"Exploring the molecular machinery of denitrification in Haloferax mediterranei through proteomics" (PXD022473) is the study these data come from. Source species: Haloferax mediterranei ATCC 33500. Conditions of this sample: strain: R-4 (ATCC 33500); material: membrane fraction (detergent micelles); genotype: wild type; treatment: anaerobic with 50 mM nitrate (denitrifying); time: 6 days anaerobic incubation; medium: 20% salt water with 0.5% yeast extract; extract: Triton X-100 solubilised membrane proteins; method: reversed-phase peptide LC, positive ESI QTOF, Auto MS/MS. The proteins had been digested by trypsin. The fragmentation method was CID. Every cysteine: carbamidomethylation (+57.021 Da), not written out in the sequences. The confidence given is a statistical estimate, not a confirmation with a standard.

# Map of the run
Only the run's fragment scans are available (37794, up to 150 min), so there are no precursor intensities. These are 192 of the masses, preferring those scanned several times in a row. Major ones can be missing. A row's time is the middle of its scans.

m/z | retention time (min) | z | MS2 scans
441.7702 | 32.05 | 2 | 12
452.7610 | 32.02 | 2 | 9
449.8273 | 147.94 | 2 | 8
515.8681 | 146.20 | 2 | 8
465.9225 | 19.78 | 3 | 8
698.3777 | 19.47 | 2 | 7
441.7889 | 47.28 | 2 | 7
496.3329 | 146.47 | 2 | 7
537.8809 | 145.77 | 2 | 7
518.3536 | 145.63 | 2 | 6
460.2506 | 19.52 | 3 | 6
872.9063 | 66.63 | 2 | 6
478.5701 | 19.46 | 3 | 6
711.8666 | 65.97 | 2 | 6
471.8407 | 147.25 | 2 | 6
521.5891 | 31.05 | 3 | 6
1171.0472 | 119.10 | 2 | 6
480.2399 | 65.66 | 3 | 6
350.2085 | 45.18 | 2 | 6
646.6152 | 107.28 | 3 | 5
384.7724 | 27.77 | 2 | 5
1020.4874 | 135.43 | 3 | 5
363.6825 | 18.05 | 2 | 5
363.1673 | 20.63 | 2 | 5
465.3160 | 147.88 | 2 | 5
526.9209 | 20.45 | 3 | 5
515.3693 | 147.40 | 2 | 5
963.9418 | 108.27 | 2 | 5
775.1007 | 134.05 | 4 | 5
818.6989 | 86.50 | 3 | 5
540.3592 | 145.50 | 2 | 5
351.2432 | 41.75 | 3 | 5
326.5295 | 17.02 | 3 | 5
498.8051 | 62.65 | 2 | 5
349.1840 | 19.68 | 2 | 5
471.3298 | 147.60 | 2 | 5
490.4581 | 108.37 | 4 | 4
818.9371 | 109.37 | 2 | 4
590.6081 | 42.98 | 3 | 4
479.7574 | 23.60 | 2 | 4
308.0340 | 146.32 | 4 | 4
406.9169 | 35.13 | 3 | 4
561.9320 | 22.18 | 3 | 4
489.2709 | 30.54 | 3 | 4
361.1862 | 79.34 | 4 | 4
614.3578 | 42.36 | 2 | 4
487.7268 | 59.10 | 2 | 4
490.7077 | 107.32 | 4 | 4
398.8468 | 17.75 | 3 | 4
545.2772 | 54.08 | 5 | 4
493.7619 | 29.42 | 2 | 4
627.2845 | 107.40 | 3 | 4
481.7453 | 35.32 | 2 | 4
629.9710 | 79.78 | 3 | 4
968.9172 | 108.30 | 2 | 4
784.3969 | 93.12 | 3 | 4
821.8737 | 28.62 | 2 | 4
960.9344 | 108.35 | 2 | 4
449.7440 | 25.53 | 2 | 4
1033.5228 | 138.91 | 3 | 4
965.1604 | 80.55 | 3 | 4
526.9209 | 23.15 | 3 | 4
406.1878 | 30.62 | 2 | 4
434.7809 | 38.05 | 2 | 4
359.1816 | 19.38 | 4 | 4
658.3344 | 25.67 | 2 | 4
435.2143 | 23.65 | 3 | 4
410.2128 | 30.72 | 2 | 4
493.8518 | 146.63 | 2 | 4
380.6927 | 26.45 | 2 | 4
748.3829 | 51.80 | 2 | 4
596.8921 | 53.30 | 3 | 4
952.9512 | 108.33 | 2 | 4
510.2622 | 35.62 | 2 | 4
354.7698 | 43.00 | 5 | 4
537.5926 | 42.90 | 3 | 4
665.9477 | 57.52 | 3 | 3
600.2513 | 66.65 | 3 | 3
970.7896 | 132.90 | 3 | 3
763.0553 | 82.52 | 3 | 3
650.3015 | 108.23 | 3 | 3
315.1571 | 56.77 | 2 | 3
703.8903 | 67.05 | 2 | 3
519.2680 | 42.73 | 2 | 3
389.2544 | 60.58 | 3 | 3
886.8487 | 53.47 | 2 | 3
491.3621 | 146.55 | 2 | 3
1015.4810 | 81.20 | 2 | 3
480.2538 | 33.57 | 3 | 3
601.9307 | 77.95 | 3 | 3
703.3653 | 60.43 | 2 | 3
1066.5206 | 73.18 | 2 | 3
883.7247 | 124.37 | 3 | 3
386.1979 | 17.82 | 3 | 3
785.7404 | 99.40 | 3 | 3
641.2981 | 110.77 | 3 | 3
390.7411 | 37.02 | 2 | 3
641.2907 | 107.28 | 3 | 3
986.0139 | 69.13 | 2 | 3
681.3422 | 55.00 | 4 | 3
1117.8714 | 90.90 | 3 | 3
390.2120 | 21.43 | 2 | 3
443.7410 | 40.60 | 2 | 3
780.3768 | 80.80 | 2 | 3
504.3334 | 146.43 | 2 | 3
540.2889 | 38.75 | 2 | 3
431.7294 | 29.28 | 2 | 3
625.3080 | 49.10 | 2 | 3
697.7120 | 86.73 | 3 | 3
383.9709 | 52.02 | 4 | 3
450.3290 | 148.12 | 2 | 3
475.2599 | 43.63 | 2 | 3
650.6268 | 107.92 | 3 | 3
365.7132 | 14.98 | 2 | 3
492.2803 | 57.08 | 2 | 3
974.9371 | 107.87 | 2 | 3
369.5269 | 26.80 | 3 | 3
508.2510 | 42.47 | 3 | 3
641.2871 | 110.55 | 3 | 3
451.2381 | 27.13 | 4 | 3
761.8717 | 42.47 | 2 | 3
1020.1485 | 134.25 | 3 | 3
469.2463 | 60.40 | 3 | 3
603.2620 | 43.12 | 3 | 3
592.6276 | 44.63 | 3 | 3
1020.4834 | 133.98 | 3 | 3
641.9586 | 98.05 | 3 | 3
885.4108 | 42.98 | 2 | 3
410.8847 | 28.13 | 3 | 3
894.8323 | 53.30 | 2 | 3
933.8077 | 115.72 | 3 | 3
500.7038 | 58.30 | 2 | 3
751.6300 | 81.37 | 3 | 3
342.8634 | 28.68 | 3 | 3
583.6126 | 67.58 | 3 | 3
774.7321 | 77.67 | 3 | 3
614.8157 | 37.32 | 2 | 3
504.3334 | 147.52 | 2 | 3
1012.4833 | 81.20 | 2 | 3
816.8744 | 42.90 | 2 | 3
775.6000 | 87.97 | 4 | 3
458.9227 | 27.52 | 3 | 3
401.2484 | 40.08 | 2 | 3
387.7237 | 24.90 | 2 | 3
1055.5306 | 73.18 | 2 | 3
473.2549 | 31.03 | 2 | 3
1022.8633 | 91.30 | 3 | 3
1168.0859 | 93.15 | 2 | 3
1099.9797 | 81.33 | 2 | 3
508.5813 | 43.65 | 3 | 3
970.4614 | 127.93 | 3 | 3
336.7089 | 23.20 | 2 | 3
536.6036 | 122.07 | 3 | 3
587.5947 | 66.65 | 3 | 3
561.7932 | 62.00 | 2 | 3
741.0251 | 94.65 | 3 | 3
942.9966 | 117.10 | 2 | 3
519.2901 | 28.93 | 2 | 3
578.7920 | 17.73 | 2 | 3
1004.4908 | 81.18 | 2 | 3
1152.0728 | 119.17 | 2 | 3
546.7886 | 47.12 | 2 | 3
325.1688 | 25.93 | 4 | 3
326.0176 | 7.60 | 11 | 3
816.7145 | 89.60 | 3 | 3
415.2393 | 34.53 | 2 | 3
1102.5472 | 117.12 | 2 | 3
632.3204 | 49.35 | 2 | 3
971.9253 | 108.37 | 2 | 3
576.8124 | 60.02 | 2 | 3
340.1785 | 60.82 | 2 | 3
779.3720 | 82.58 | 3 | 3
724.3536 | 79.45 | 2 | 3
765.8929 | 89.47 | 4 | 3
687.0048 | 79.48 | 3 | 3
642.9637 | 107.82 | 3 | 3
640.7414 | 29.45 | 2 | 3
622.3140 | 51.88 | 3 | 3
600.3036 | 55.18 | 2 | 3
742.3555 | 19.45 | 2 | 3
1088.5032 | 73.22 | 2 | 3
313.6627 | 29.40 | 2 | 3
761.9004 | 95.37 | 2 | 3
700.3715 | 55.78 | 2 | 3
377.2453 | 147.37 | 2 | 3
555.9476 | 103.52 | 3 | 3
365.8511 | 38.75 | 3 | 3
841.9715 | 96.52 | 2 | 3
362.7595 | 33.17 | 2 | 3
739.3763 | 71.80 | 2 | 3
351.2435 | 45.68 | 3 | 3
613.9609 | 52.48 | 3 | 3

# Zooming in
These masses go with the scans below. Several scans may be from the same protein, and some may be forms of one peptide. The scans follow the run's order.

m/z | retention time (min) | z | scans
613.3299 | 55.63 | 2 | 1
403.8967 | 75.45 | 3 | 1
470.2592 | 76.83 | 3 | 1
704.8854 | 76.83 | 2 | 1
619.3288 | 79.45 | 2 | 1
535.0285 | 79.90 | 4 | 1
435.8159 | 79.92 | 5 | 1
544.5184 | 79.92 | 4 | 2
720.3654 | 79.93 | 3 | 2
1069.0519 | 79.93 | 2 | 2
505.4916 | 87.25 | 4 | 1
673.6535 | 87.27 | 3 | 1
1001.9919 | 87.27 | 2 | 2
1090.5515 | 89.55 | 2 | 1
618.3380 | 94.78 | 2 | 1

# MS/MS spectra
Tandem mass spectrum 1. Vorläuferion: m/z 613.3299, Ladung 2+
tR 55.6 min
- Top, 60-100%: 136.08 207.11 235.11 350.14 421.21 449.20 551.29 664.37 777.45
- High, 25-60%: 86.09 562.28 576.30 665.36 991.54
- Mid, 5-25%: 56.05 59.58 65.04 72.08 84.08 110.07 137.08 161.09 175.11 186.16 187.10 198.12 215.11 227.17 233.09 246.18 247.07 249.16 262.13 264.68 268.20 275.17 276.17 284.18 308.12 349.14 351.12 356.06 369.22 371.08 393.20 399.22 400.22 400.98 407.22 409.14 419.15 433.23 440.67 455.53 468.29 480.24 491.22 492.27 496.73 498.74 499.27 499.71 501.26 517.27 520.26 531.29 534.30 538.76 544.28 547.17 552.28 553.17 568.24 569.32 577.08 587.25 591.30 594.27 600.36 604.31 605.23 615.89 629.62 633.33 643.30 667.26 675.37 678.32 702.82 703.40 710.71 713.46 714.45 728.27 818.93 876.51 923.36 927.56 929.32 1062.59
Candidate sequences:
* YADVILASM[+15.9949]VK (prob. 0.99)
Peak identities: 72.08 imm. V | 86.09 imm. L/I | 136.08 imm. Y | 207.11 a2 | 235.11 b2 | 246.18 y2 | 350.14 b3 | 399.22 int. ADVI | 421.21 a4 | 449.20 b4 | 480.24 y4 | 544.28 b5-18 | 551.29 y5 | 562.28 b5 | 604.31 p-18(2+) | 664.37 y6 | 675.37 b6 | 777.45 y7 | 876.51 y8 | 991.54 y9 | 1062.59 y10

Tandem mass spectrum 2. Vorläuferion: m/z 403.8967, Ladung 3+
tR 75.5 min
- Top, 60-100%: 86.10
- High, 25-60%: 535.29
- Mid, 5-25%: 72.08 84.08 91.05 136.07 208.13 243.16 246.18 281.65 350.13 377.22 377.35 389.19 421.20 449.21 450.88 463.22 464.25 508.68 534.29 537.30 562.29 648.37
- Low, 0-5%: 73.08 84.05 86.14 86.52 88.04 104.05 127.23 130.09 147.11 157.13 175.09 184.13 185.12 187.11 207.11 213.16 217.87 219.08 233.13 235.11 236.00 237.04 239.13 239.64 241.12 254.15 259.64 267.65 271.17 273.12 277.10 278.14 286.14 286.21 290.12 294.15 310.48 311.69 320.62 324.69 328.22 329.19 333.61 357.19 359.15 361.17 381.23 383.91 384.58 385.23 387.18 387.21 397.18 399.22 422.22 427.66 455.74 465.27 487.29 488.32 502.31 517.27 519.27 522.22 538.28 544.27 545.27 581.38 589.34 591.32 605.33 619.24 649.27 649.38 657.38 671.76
Against scan 1, this peptide measures about 15.98 Da lighter. The peaks in common include scan 1's b2, b3, b4, b5 and y2. Shifted by that mass: scan 1's y5 to 535.29.
Candidate sequences:
* YADVILASMVK (prob. 0.90)
Peak identities: 72.08 imm. V | 84.08 imm. K-17 | 86.10 imm. L/I | 130.09 y1-17 | 136.07 imm. Y | 147.11 y1 | 207.11 a2 | 213.16 int. VI | 235.11 b2 | 246.18 y2 | 259.64 y5-17(2+) | 290.12 int. ASM | 324.69 y6(2+) | 350.13 b3 | 377.22 y3 | 381.23 y7(2+) | 399.22 int. ADVI | 421.20 a4 | 449.21 b4 | 464.25 y4 | 517.27 y5-18 | 534.29 a5 | 535.29 y5 | 544.27 b5-18 | 562.29 b5 | 605.33 p(2+) | 648.37 y6

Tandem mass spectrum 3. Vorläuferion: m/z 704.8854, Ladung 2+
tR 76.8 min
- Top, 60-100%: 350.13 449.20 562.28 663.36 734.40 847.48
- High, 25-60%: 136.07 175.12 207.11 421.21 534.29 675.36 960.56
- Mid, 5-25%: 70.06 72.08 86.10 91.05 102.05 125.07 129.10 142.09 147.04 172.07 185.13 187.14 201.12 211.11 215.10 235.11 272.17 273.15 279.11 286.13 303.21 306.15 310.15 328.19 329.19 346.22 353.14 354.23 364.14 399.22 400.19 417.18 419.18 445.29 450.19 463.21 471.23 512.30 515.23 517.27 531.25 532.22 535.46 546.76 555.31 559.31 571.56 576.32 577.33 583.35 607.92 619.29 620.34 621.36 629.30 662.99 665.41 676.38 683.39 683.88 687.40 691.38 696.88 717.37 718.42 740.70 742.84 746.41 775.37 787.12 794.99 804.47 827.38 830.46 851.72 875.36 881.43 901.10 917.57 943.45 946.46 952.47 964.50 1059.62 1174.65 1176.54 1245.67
Against scan 2, the neutral mass is about 199.09 Da heavier. Shared peaks include that scan's b2, b3, b4 and b5. Shifted by that mass: scan 2's y5 to 734.40 (y6 here).
Candidate sequences:
* YADVILASMVK[+43.0058]R (prob. 0.90)
Peak identities: 72.08 imm. V | 86.10 imm. L/I | 136.07 imm. Y | 175.12 y1 | 185.13 int. LA | 207.11 a2 | 215.10 int. DV | 235.11 b2 | 329.19 y2-17 | 346.22 y2 | 350.13 b3 | 399.22 int. ADVI | 421.21 a4 | 445.29 y3 | 449.20 b4 | 534.29 a5 | 559.31 y4-17 | 562.28 b5 | 663.36 y5 | 675.36 b6 | 717.37 y6-17 | 718.42 a7 | 734.40 y6 | 746.41 b7 | 830.46 y7-17 | 847.48 y7 | 946.46 b9-18 | 960.56 y8 | 1059.62 y9 | 1174.65 y10

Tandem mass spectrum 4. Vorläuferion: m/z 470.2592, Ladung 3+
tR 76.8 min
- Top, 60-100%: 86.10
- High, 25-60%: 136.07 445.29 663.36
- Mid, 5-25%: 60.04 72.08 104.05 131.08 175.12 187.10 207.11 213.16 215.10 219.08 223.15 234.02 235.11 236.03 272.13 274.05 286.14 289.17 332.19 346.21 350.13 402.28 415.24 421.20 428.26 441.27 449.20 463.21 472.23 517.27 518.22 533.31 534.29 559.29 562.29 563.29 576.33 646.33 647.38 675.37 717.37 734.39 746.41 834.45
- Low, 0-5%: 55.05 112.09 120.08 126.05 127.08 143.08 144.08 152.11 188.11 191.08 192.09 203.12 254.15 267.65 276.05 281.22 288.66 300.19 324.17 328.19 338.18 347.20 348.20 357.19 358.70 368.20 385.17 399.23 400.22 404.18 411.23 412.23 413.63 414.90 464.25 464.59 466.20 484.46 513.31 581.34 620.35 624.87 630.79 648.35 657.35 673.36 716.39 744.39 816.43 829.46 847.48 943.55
Same neutral mass as scan 3, in a different charge state and at about the same time. Shared peaks include scan 3's b6, b7, y1, y2, y3, y5, y6 and y7.
Candidate sequences:
* YADVILASMVK[+43.0058]R (prob. 0.90)
Peak identities: 72.08 imm. V | 86.10 imm. L/I | 104.05 imm. M | 136.07 imm. Y | 175.12 y1 | 191.08 int. SM-28 | 207.11 a2 | 215.10 int. DV | 219.08 int. SM | 223.15 y3(2+) | 235.11 b2 | 286.14 int. ADV | 288.66 y4(2+) | 328.19 int. DVI | 346.21 y2 | 350.13 b3 | 358.70 y6-18(2+) | 415.24 y7-18(2+) | 428.26 y3-17 | 441.27 int. DVIL | 445.29 y3 | 449.20 b4 | 464.25 p-18(3+) | 464.59 p-18(3+) 13C | 534.29 a5 | 559.29 y4-17 | 562.29 b5 | 576.33 y4 | 646.33 y5-17 | 647.38 a6 | 657.35 b6-18 | 663.36 y5 | 675.37 b6 | 716.39 y6-18 | 717.37 y6-17 | 734.39 y6 | 746.41 b7 | 829.46 y7-18 | 847.48 y7

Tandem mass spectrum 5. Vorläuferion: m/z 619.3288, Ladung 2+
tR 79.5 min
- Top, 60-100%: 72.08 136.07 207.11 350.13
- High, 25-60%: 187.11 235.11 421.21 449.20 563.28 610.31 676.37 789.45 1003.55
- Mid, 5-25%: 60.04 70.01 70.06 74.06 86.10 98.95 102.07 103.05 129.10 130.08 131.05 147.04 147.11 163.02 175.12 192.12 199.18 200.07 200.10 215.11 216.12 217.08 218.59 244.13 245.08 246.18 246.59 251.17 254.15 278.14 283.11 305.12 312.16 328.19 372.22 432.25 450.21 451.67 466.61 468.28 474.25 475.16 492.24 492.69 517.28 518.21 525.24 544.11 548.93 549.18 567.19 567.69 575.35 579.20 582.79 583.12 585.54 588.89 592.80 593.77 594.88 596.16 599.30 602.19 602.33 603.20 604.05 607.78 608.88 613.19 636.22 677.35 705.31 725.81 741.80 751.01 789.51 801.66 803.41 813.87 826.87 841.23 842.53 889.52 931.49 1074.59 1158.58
Compared with scan 2, this peptide measures about 27.97 Da heavier. Shared peaks include scan 2's b2, b3, b4, y1 and y2. Shifted by that mass: scan 2's y5 to 563.28.
Candidate sequences:
* YADVILAS[+27.9949]MVK (prob. 0.85)
* something else (prob. 0.15)
Peak identities: 72.08 imm. V | 86.10 imm. L/I | 129.10 y1-18 | 136.07 imm. Y | 147.11 y1 | 207.11 a2 | 235.11 b2 | 246.18 y2 | 350.13 b3 | 449.20 b4 | 492.24 y4 | 563.28 y5 | 676.37 y6 | 789.45 y7 | 1003.55 y9 | 1074.59 y10

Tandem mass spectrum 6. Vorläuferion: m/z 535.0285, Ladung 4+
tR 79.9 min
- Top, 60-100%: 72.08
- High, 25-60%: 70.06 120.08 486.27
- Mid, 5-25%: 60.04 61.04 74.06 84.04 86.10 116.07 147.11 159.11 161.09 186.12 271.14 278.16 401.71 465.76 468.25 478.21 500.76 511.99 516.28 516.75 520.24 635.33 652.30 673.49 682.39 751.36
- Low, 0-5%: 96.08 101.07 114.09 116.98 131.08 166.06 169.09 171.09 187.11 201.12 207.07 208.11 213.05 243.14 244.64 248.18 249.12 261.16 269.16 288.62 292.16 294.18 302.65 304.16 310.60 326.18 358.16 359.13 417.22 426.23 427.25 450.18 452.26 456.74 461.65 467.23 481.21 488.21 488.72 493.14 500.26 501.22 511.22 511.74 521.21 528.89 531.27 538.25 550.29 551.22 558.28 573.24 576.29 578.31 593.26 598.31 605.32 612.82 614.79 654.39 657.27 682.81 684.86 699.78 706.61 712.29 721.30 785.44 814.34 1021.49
Candidate sequences:
* RVETPVFTSVGNVVNDEFK (prob. 0.99)
Peak identities: 60.04 imm. S | 70.06 imm. P | 72.08 imm. V | 74.06 y1(2+) | 84.04 imm. E-18 | 120.08 b2-17(2+) | 147.11 y1 | 249.12 int. FT | 271.14 int. VGN | 292.16 b5(2+) | 294.18 y2 | 456.74 b8-18(2+) | 465.76 b8(2+) | 468.25 b4-18 | 486.27 b4 | 500.26 b9-18(2+) | 500.76 b9-17(2+) | 520.24 y4-18 | 538.25 y4 | 550.29 b10-17(2+) | 578.31 b11-18(2+) | 635.33 b12-18(2+) | 652.30 y5 | 654.39 a6 | 682.39 b6 | 684.86 b13-18(2+) | 751.36 y6 | 1021.49 y9

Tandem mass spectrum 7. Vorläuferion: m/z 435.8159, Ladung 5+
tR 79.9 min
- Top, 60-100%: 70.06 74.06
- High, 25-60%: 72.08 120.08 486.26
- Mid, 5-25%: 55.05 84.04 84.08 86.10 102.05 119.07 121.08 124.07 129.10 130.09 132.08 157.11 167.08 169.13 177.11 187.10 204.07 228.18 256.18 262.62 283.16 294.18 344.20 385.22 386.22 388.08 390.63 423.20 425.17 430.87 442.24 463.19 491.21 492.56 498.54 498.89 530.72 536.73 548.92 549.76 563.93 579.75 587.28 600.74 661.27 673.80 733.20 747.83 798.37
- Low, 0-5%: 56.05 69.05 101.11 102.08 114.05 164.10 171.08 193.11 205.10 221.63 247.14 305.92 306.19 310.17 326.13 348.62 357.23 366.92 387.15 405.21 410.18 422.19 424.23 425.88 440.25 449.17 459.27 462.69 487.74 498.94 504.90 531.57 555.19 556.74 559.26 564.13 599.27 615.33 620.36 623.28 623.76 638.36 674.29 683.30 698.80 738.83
Candidate sequences: unidentified

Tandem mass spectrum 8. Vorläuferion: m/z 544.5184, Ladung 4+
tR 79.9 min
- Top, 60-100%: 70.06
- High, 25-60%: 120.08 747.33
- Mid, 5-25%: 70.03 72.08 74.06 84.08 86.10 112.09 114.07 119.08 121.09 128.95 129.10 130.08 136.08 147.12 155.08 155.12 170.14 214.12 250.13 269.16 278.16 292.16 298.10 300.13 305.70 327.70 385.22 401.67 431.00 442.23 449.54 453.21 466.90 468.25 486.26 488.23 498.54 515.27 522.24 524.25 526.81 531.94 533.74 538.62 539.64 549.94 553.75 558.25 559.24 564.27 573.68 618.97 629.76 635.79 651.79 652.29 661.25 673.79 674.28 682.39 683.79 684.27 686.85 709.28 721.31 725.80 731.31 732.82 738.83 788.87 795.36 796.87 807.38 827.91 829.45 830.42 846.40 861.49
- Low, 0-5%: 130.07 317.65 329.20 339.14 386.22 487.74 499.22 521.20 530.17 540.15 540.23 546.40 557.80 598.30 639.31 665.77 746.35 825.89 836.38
Candidate sequences: unassigned

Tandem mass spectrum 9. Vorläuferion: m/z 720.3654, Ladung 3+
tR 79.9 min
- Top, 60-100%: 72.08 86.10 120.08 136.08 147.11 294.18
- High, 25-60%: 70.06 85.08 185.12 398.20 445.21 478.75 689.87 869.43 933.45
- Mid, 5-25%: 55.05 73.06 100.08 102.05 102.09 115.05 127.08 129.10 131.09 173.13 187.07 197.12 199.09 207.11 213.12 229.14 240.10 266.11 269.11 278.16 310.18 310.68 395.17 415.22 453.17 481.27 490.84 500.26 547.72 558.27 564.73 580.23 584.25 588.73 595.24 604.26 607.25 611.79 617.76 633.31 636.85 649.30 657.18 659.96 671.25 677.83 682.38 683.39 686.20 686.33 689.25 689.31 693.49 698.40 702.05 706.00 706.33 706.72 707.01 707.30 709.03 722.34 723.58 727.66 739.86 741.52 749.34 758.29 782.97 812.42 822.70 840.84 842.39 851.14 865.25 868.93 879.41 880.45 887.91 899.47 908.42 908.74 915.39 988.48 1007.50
Candidate sequences: unidentified

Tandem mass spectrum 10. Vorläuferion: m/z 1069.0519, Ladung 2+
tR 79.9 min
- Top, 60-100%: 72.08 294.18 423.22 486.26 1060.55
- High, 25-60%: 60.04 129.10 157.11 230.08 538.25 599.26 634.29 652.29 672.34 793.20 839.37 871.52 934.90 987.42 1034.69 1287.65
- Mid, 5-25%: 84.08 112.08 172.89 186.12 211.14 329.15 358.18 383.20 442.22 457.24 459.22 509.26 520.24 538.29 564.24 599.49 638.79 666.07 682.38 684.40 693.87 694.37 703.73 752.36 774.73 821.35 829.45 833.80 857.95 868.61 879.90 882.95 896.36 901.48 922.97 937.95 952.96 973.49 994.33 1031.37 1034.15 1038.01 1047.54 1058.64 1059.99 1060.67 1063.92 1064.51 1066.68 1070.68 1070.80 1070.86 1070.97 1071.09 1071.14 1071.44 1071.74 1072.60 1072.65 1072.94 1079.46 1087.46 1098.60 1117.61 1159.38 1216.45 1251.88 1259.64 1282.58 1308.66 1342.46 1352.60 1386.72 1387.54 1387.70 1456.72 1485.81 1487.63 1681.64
The same neutral mass as scan 6, at another charge and at about the same time. Recurring here: that scan's b4, b6, y2, y4 and y5.
Candidate sequences:
* RVETPVFTSVGNVVNDEFK (prob. 0.99)
Peak identities: 72.08 imm. V | 129.10 y1-18 | 294.18 y2 | 423.22 y3 | 486.26 b4 | 520.24 y4-18 | 538.25 y4 | 634.29 y5-18 | 652.29 y5 | 682.38 b6 | 693.87 b13(2+) | 694.37 b13(2+) 13C | 829.45 b7 | 857.95 b16(2+) | 1060.55 p-17(2+) | 1098.60 b10-18 | 1287.65 b12 | 1308.66 y12 | 1386.72 b13 | 1485.81 b14

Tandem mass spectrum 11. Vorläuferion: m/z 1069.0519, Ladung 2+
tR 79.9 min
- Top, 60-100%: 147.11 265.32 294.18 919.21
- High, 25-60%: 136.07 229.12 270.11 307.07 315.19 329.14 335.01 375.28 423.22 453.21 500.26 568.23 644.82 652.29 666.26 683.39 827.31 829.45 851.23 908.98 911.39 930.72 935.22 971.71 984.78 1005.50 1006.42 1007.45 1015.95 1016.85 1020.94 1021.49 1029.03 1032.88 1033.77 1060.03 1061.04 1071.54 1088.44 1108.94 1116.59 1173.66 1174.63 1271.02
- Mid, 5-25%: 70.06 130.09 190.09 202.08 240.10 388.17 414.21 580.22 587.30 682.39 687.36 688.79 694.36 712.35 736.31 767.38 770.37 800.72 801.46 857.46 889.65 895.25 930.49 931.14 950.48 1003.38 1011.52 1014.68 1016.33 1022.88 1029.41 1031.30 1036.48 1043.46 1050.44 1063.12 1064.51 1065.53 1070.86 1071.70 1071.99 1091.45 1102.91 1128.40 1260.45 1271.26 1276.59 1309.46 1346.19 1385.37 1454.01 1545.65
The same precursor as scan 10 and at about the same time. The peaks in common include scan 10's b6, b7, y2, y3 and y5.
Candidate sequences:
* RVETPVFTSVGNVVNDEFK (prob. 0.90)
Peak identities: 70.06 imm. P | 130.09 y1-17 | 147.11 y1 | 294.18 y2 | 423.22 y3 | 500.26 b9-18(2+) | 587.30 b11(2+) | 652.29 y5 | 682.39 b6 | 801.46 a7 | 829.45 b7 | 930.49 b8 | 1021.49 y9 | 1060.03 p-18(2+) | 1116.59 b10

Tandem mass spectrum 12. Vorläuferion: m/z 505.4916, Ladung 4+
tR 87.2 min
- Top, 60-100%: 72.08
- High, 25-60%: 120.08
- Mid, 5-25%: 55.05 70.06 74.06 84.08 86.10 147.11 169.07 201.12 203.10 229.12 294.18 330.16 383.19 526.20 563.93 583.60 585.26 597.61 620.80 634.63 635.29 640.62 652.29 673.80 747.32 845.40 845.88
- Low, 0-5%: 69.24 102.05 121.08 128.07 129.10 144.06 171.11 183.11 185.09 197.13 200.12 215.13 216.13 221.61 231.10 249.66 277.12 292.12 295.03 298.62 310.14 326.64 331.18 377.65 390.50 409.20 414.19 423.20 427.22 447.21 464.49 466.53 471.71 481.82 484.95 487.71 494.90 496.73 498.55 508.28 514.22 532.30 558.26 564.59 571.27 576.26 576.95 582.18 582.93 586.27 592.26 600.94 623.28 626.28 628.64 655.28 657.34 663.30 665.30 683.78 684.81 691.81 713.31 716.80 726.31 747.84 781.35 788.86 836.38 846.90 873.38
Candidate sequences:
* VETPVFTSVGNVVNDEFK + a calcium ion in place of two protons (+37.947 Da) (site open) (prob. 0.40)
* something else (prob. 0.60)
Peak identities: 70.06 imm. P | 72.08 imm. V | 74.06 y1(2+) | 84.08 imm. K-17 | 102.05 imm. E | 120.08 imm. F | 147.11 y1 | 201.12 a2 | 203.10 int. ET-28 | 229.12 b2 | 231.10 int. ET | 277.12 int. EF | 294.18 y2 | 330.16 b3 | 409.20 b4-18 | 423.20 y15(4+) | 427.22 b4 | 508.28 b5-18 | 623.28 y11(2+) | 673.80 y12(2+) | 747.32 y13(2+) | 836.38 y15-18(2+) | 845.40 y15(2+)

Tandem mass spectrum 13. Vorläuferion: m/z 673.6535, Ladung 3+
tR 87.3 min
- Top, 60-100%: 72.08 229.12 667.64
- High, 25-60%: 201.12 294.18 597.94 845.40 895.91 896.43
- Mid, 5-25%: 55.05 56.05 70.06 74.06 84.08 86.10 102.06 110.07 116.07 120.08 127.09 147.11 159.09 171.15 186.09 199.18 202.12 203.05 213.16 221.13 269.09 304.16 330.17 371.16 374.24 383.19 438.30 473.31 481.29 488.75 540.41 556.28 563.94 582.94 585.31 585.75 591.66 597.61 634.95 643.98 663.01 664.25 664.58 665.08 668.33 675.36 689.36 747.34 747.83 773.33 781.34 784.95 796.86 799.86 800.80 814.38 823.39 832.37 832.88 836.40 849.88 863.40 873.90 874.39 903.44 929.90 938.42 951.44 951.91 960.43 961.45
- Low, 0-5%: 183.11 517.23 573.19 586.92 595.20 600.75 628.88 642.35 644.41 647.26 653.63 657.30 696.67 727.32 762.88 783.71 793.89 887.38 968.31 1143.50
Candidate sequences: unassigned

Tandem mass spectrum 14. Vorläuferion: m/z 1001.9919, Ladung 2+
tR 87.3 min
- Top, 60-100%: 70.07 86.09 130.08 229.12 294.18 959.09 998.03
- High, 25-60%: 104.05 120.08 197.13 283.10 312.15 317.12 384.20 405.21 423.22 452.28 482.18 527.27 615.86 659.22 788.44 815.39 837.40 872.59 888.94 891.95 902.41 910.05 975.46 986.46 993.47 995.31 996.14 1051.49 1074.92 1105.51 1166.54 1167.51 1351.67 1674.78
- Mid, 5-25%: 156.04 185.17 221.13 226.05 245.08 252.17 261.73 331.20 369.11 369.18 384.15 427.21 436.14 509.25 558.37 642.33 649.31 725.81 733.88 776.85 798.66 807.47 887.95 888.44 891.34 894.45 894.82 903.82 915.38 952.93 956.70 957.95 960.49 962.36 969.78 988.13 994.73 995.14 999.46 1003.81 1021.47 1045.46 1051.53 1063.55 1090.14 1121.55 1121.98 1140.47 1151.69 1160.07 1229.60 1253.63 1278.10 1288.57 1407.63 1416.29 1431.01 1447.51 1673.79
Candidate sequences:
* VETPVFTSVGNVVNDEFK and a sodium ion in place of a proton (+21.982 Da), position not fixed by the fragments (prob. 0.30)
* something else (prob. 0.70)
Peak identities: 70.07 imm. P | 130.08 y1-17 | 229.12 b2 | 294.18 y2 | 312.15 b3-18 | 405.21 y3-18 | 423.22 y3 | 427.21 b4 | 837.40 y15(2+) | 887.95 y16(2+) | 960.49 b9 | 986.46 y8 | 993.47 p-17(2+) | 1229.60 y11 | 1673.79 y15

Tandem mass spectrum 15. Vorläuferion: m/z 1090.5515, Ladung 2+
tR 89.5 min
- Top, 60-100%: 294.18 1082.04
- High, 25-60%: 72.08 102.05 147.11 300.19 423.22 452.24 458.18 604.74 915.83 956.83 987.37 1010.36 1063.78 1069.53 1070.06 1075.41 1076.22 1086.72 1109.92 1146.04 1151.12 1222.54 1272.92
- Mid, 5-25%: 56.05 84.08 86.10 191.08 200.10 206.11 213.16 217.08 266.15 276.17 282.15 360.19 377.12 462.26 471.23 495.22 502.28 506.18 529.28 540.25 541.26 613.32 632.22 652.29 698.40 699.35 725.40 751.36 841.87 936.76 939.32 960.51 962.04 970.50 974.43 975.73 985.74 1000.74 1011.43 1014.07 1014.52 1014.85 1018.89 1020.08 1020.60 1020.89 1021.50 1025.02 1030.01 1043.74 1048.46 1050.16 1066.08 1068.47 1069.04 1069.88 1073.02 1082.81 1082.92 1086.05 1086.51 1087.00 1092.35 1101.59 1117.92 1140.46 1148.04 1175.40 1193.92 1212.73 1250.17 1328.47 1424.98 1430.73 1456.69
Candidate sequences:
* [+43.0058]-RVETPVFTSVGNVVNDEFK (prob. 0.40)
* something else (prob. 0.60)
Peak identities: 72.08 imm. V | 102.05 imm. E | 147.11 y1 | 276.17 y2-18 | 282.15 b2-17 | 294.18 y2 | 423.22 y3 | 529.28 b4 | 652.29 y5 | 725.40 b6 | 751.36 y6 | 1021.50 y9 | 1082.04 p-17(2+)

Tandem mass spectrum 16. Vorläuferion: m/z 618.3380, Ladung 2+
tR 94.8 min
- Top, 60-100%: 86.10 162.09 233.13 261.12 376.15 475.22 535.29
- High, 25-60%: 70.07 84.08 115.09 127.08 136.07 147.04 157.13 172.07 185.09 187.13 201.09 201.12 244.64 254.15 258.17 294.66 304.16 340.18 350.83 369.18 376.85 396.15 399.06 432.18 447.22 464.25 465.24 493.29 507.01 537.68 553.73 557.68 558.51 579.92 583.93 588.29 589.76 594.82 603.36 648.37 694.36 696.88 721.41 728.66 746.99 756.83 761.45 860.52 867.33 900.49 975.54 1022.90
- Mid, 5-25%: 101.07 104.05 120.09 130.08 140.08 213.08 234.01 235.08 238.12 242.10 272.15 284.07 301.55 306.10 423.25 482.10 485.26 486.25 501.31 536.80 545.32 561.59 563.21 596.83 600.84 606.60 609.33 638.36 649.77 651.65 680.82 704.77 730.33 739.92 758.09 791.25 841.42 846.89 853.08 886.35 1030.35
Compared with scan 2, this peptide measures about 25.99 Da heavier. Shared peaks include that scan's y4, y5 and y6. Shifted by that mass: that scan's b5 to 588.29.
Candidate sequences:
* [+26.0157]-YADVILASMVK (prob. 0.85)
* something else (prob. 0.15)
Peak identities: 86.10 imm. L/I | 104.05 imm. M | 130.08 y1-17 | 136.07 imm. Y | 162.09 a1 | 233.13 a2 | 261.12 b2 | 376.15 b3 | 447.22 y4-17 | 464.25 y4 | 475.22 b4 | 535.29 y5 | 588.29 b5 | 609.33 p-18(2+) | 648.37 y6 | 761.45 y7 | 860.52 y8 | 975.54 y9

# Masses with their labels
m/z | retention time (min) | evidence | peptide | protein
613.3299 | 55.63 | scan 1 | YADVILASM[+15.9949]VK | ABC transporter (I3R4M5)
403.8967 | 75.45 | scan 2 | YADVILASMVK | ABC transporter (I3R4M5)
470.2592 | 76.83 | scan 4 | YADVILASMVK[+43.0058]R | ABC transporter (I3R4M5)
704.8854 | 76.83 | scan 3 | YADVILASMVK[+43.0058]R | ABC transporter (I3R4M5)
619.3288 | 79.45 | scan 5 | YADVILAS[+27.9949]MVK | ABC transporter (I3R4M5)
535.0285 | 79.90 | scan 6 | RVETPVFTSVGNVVNDEFK | ABC transporter (I3R4M5)
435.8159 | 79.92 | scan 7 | no label | -
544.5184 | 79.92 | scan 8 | no label | -
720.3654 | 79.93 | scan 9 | no label | -
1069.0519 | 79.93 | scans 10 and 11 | RVETPVFTSVGNVVNDEFK | ABC transporter (I3R4M5)
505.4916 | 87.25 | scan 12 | VETPVFTSVGNVVNDEFK, carrying a calcium ion in place of two protons (+37.947 Da) at an undetermined site (only a guess) | ABC transporter (I3R4M5), if the peptide is right
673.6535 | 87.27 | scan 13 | no label | -
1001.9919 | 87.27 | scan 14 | VETPVFTSVGNVVNDEFK, carrying a sodium ion in place of a proton (+21.982 Da) at an undetermined site (only a guess) | ABC transporter (I3R4M5), if the peptide is right
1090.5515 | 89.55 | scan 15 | [+43.0058]-RVETPVFTSVGNVVNDEFK (only a guess) | ABC transporter (I3R4M5), if the peptide is right
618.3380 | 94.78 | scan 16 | [+26.0157]-YADVILASMVK | ABC transporter (I3R4M5)

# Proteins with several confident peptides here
- Scans 1, 2, 3, 4, 5, 6, 10, 11 and 16: 3 peptides of ABC transporter (HFX_1477, I3R4M5). These scans cover residues 292-321 of its 374 residues. Scans 12, 14 and 15 may belong here too.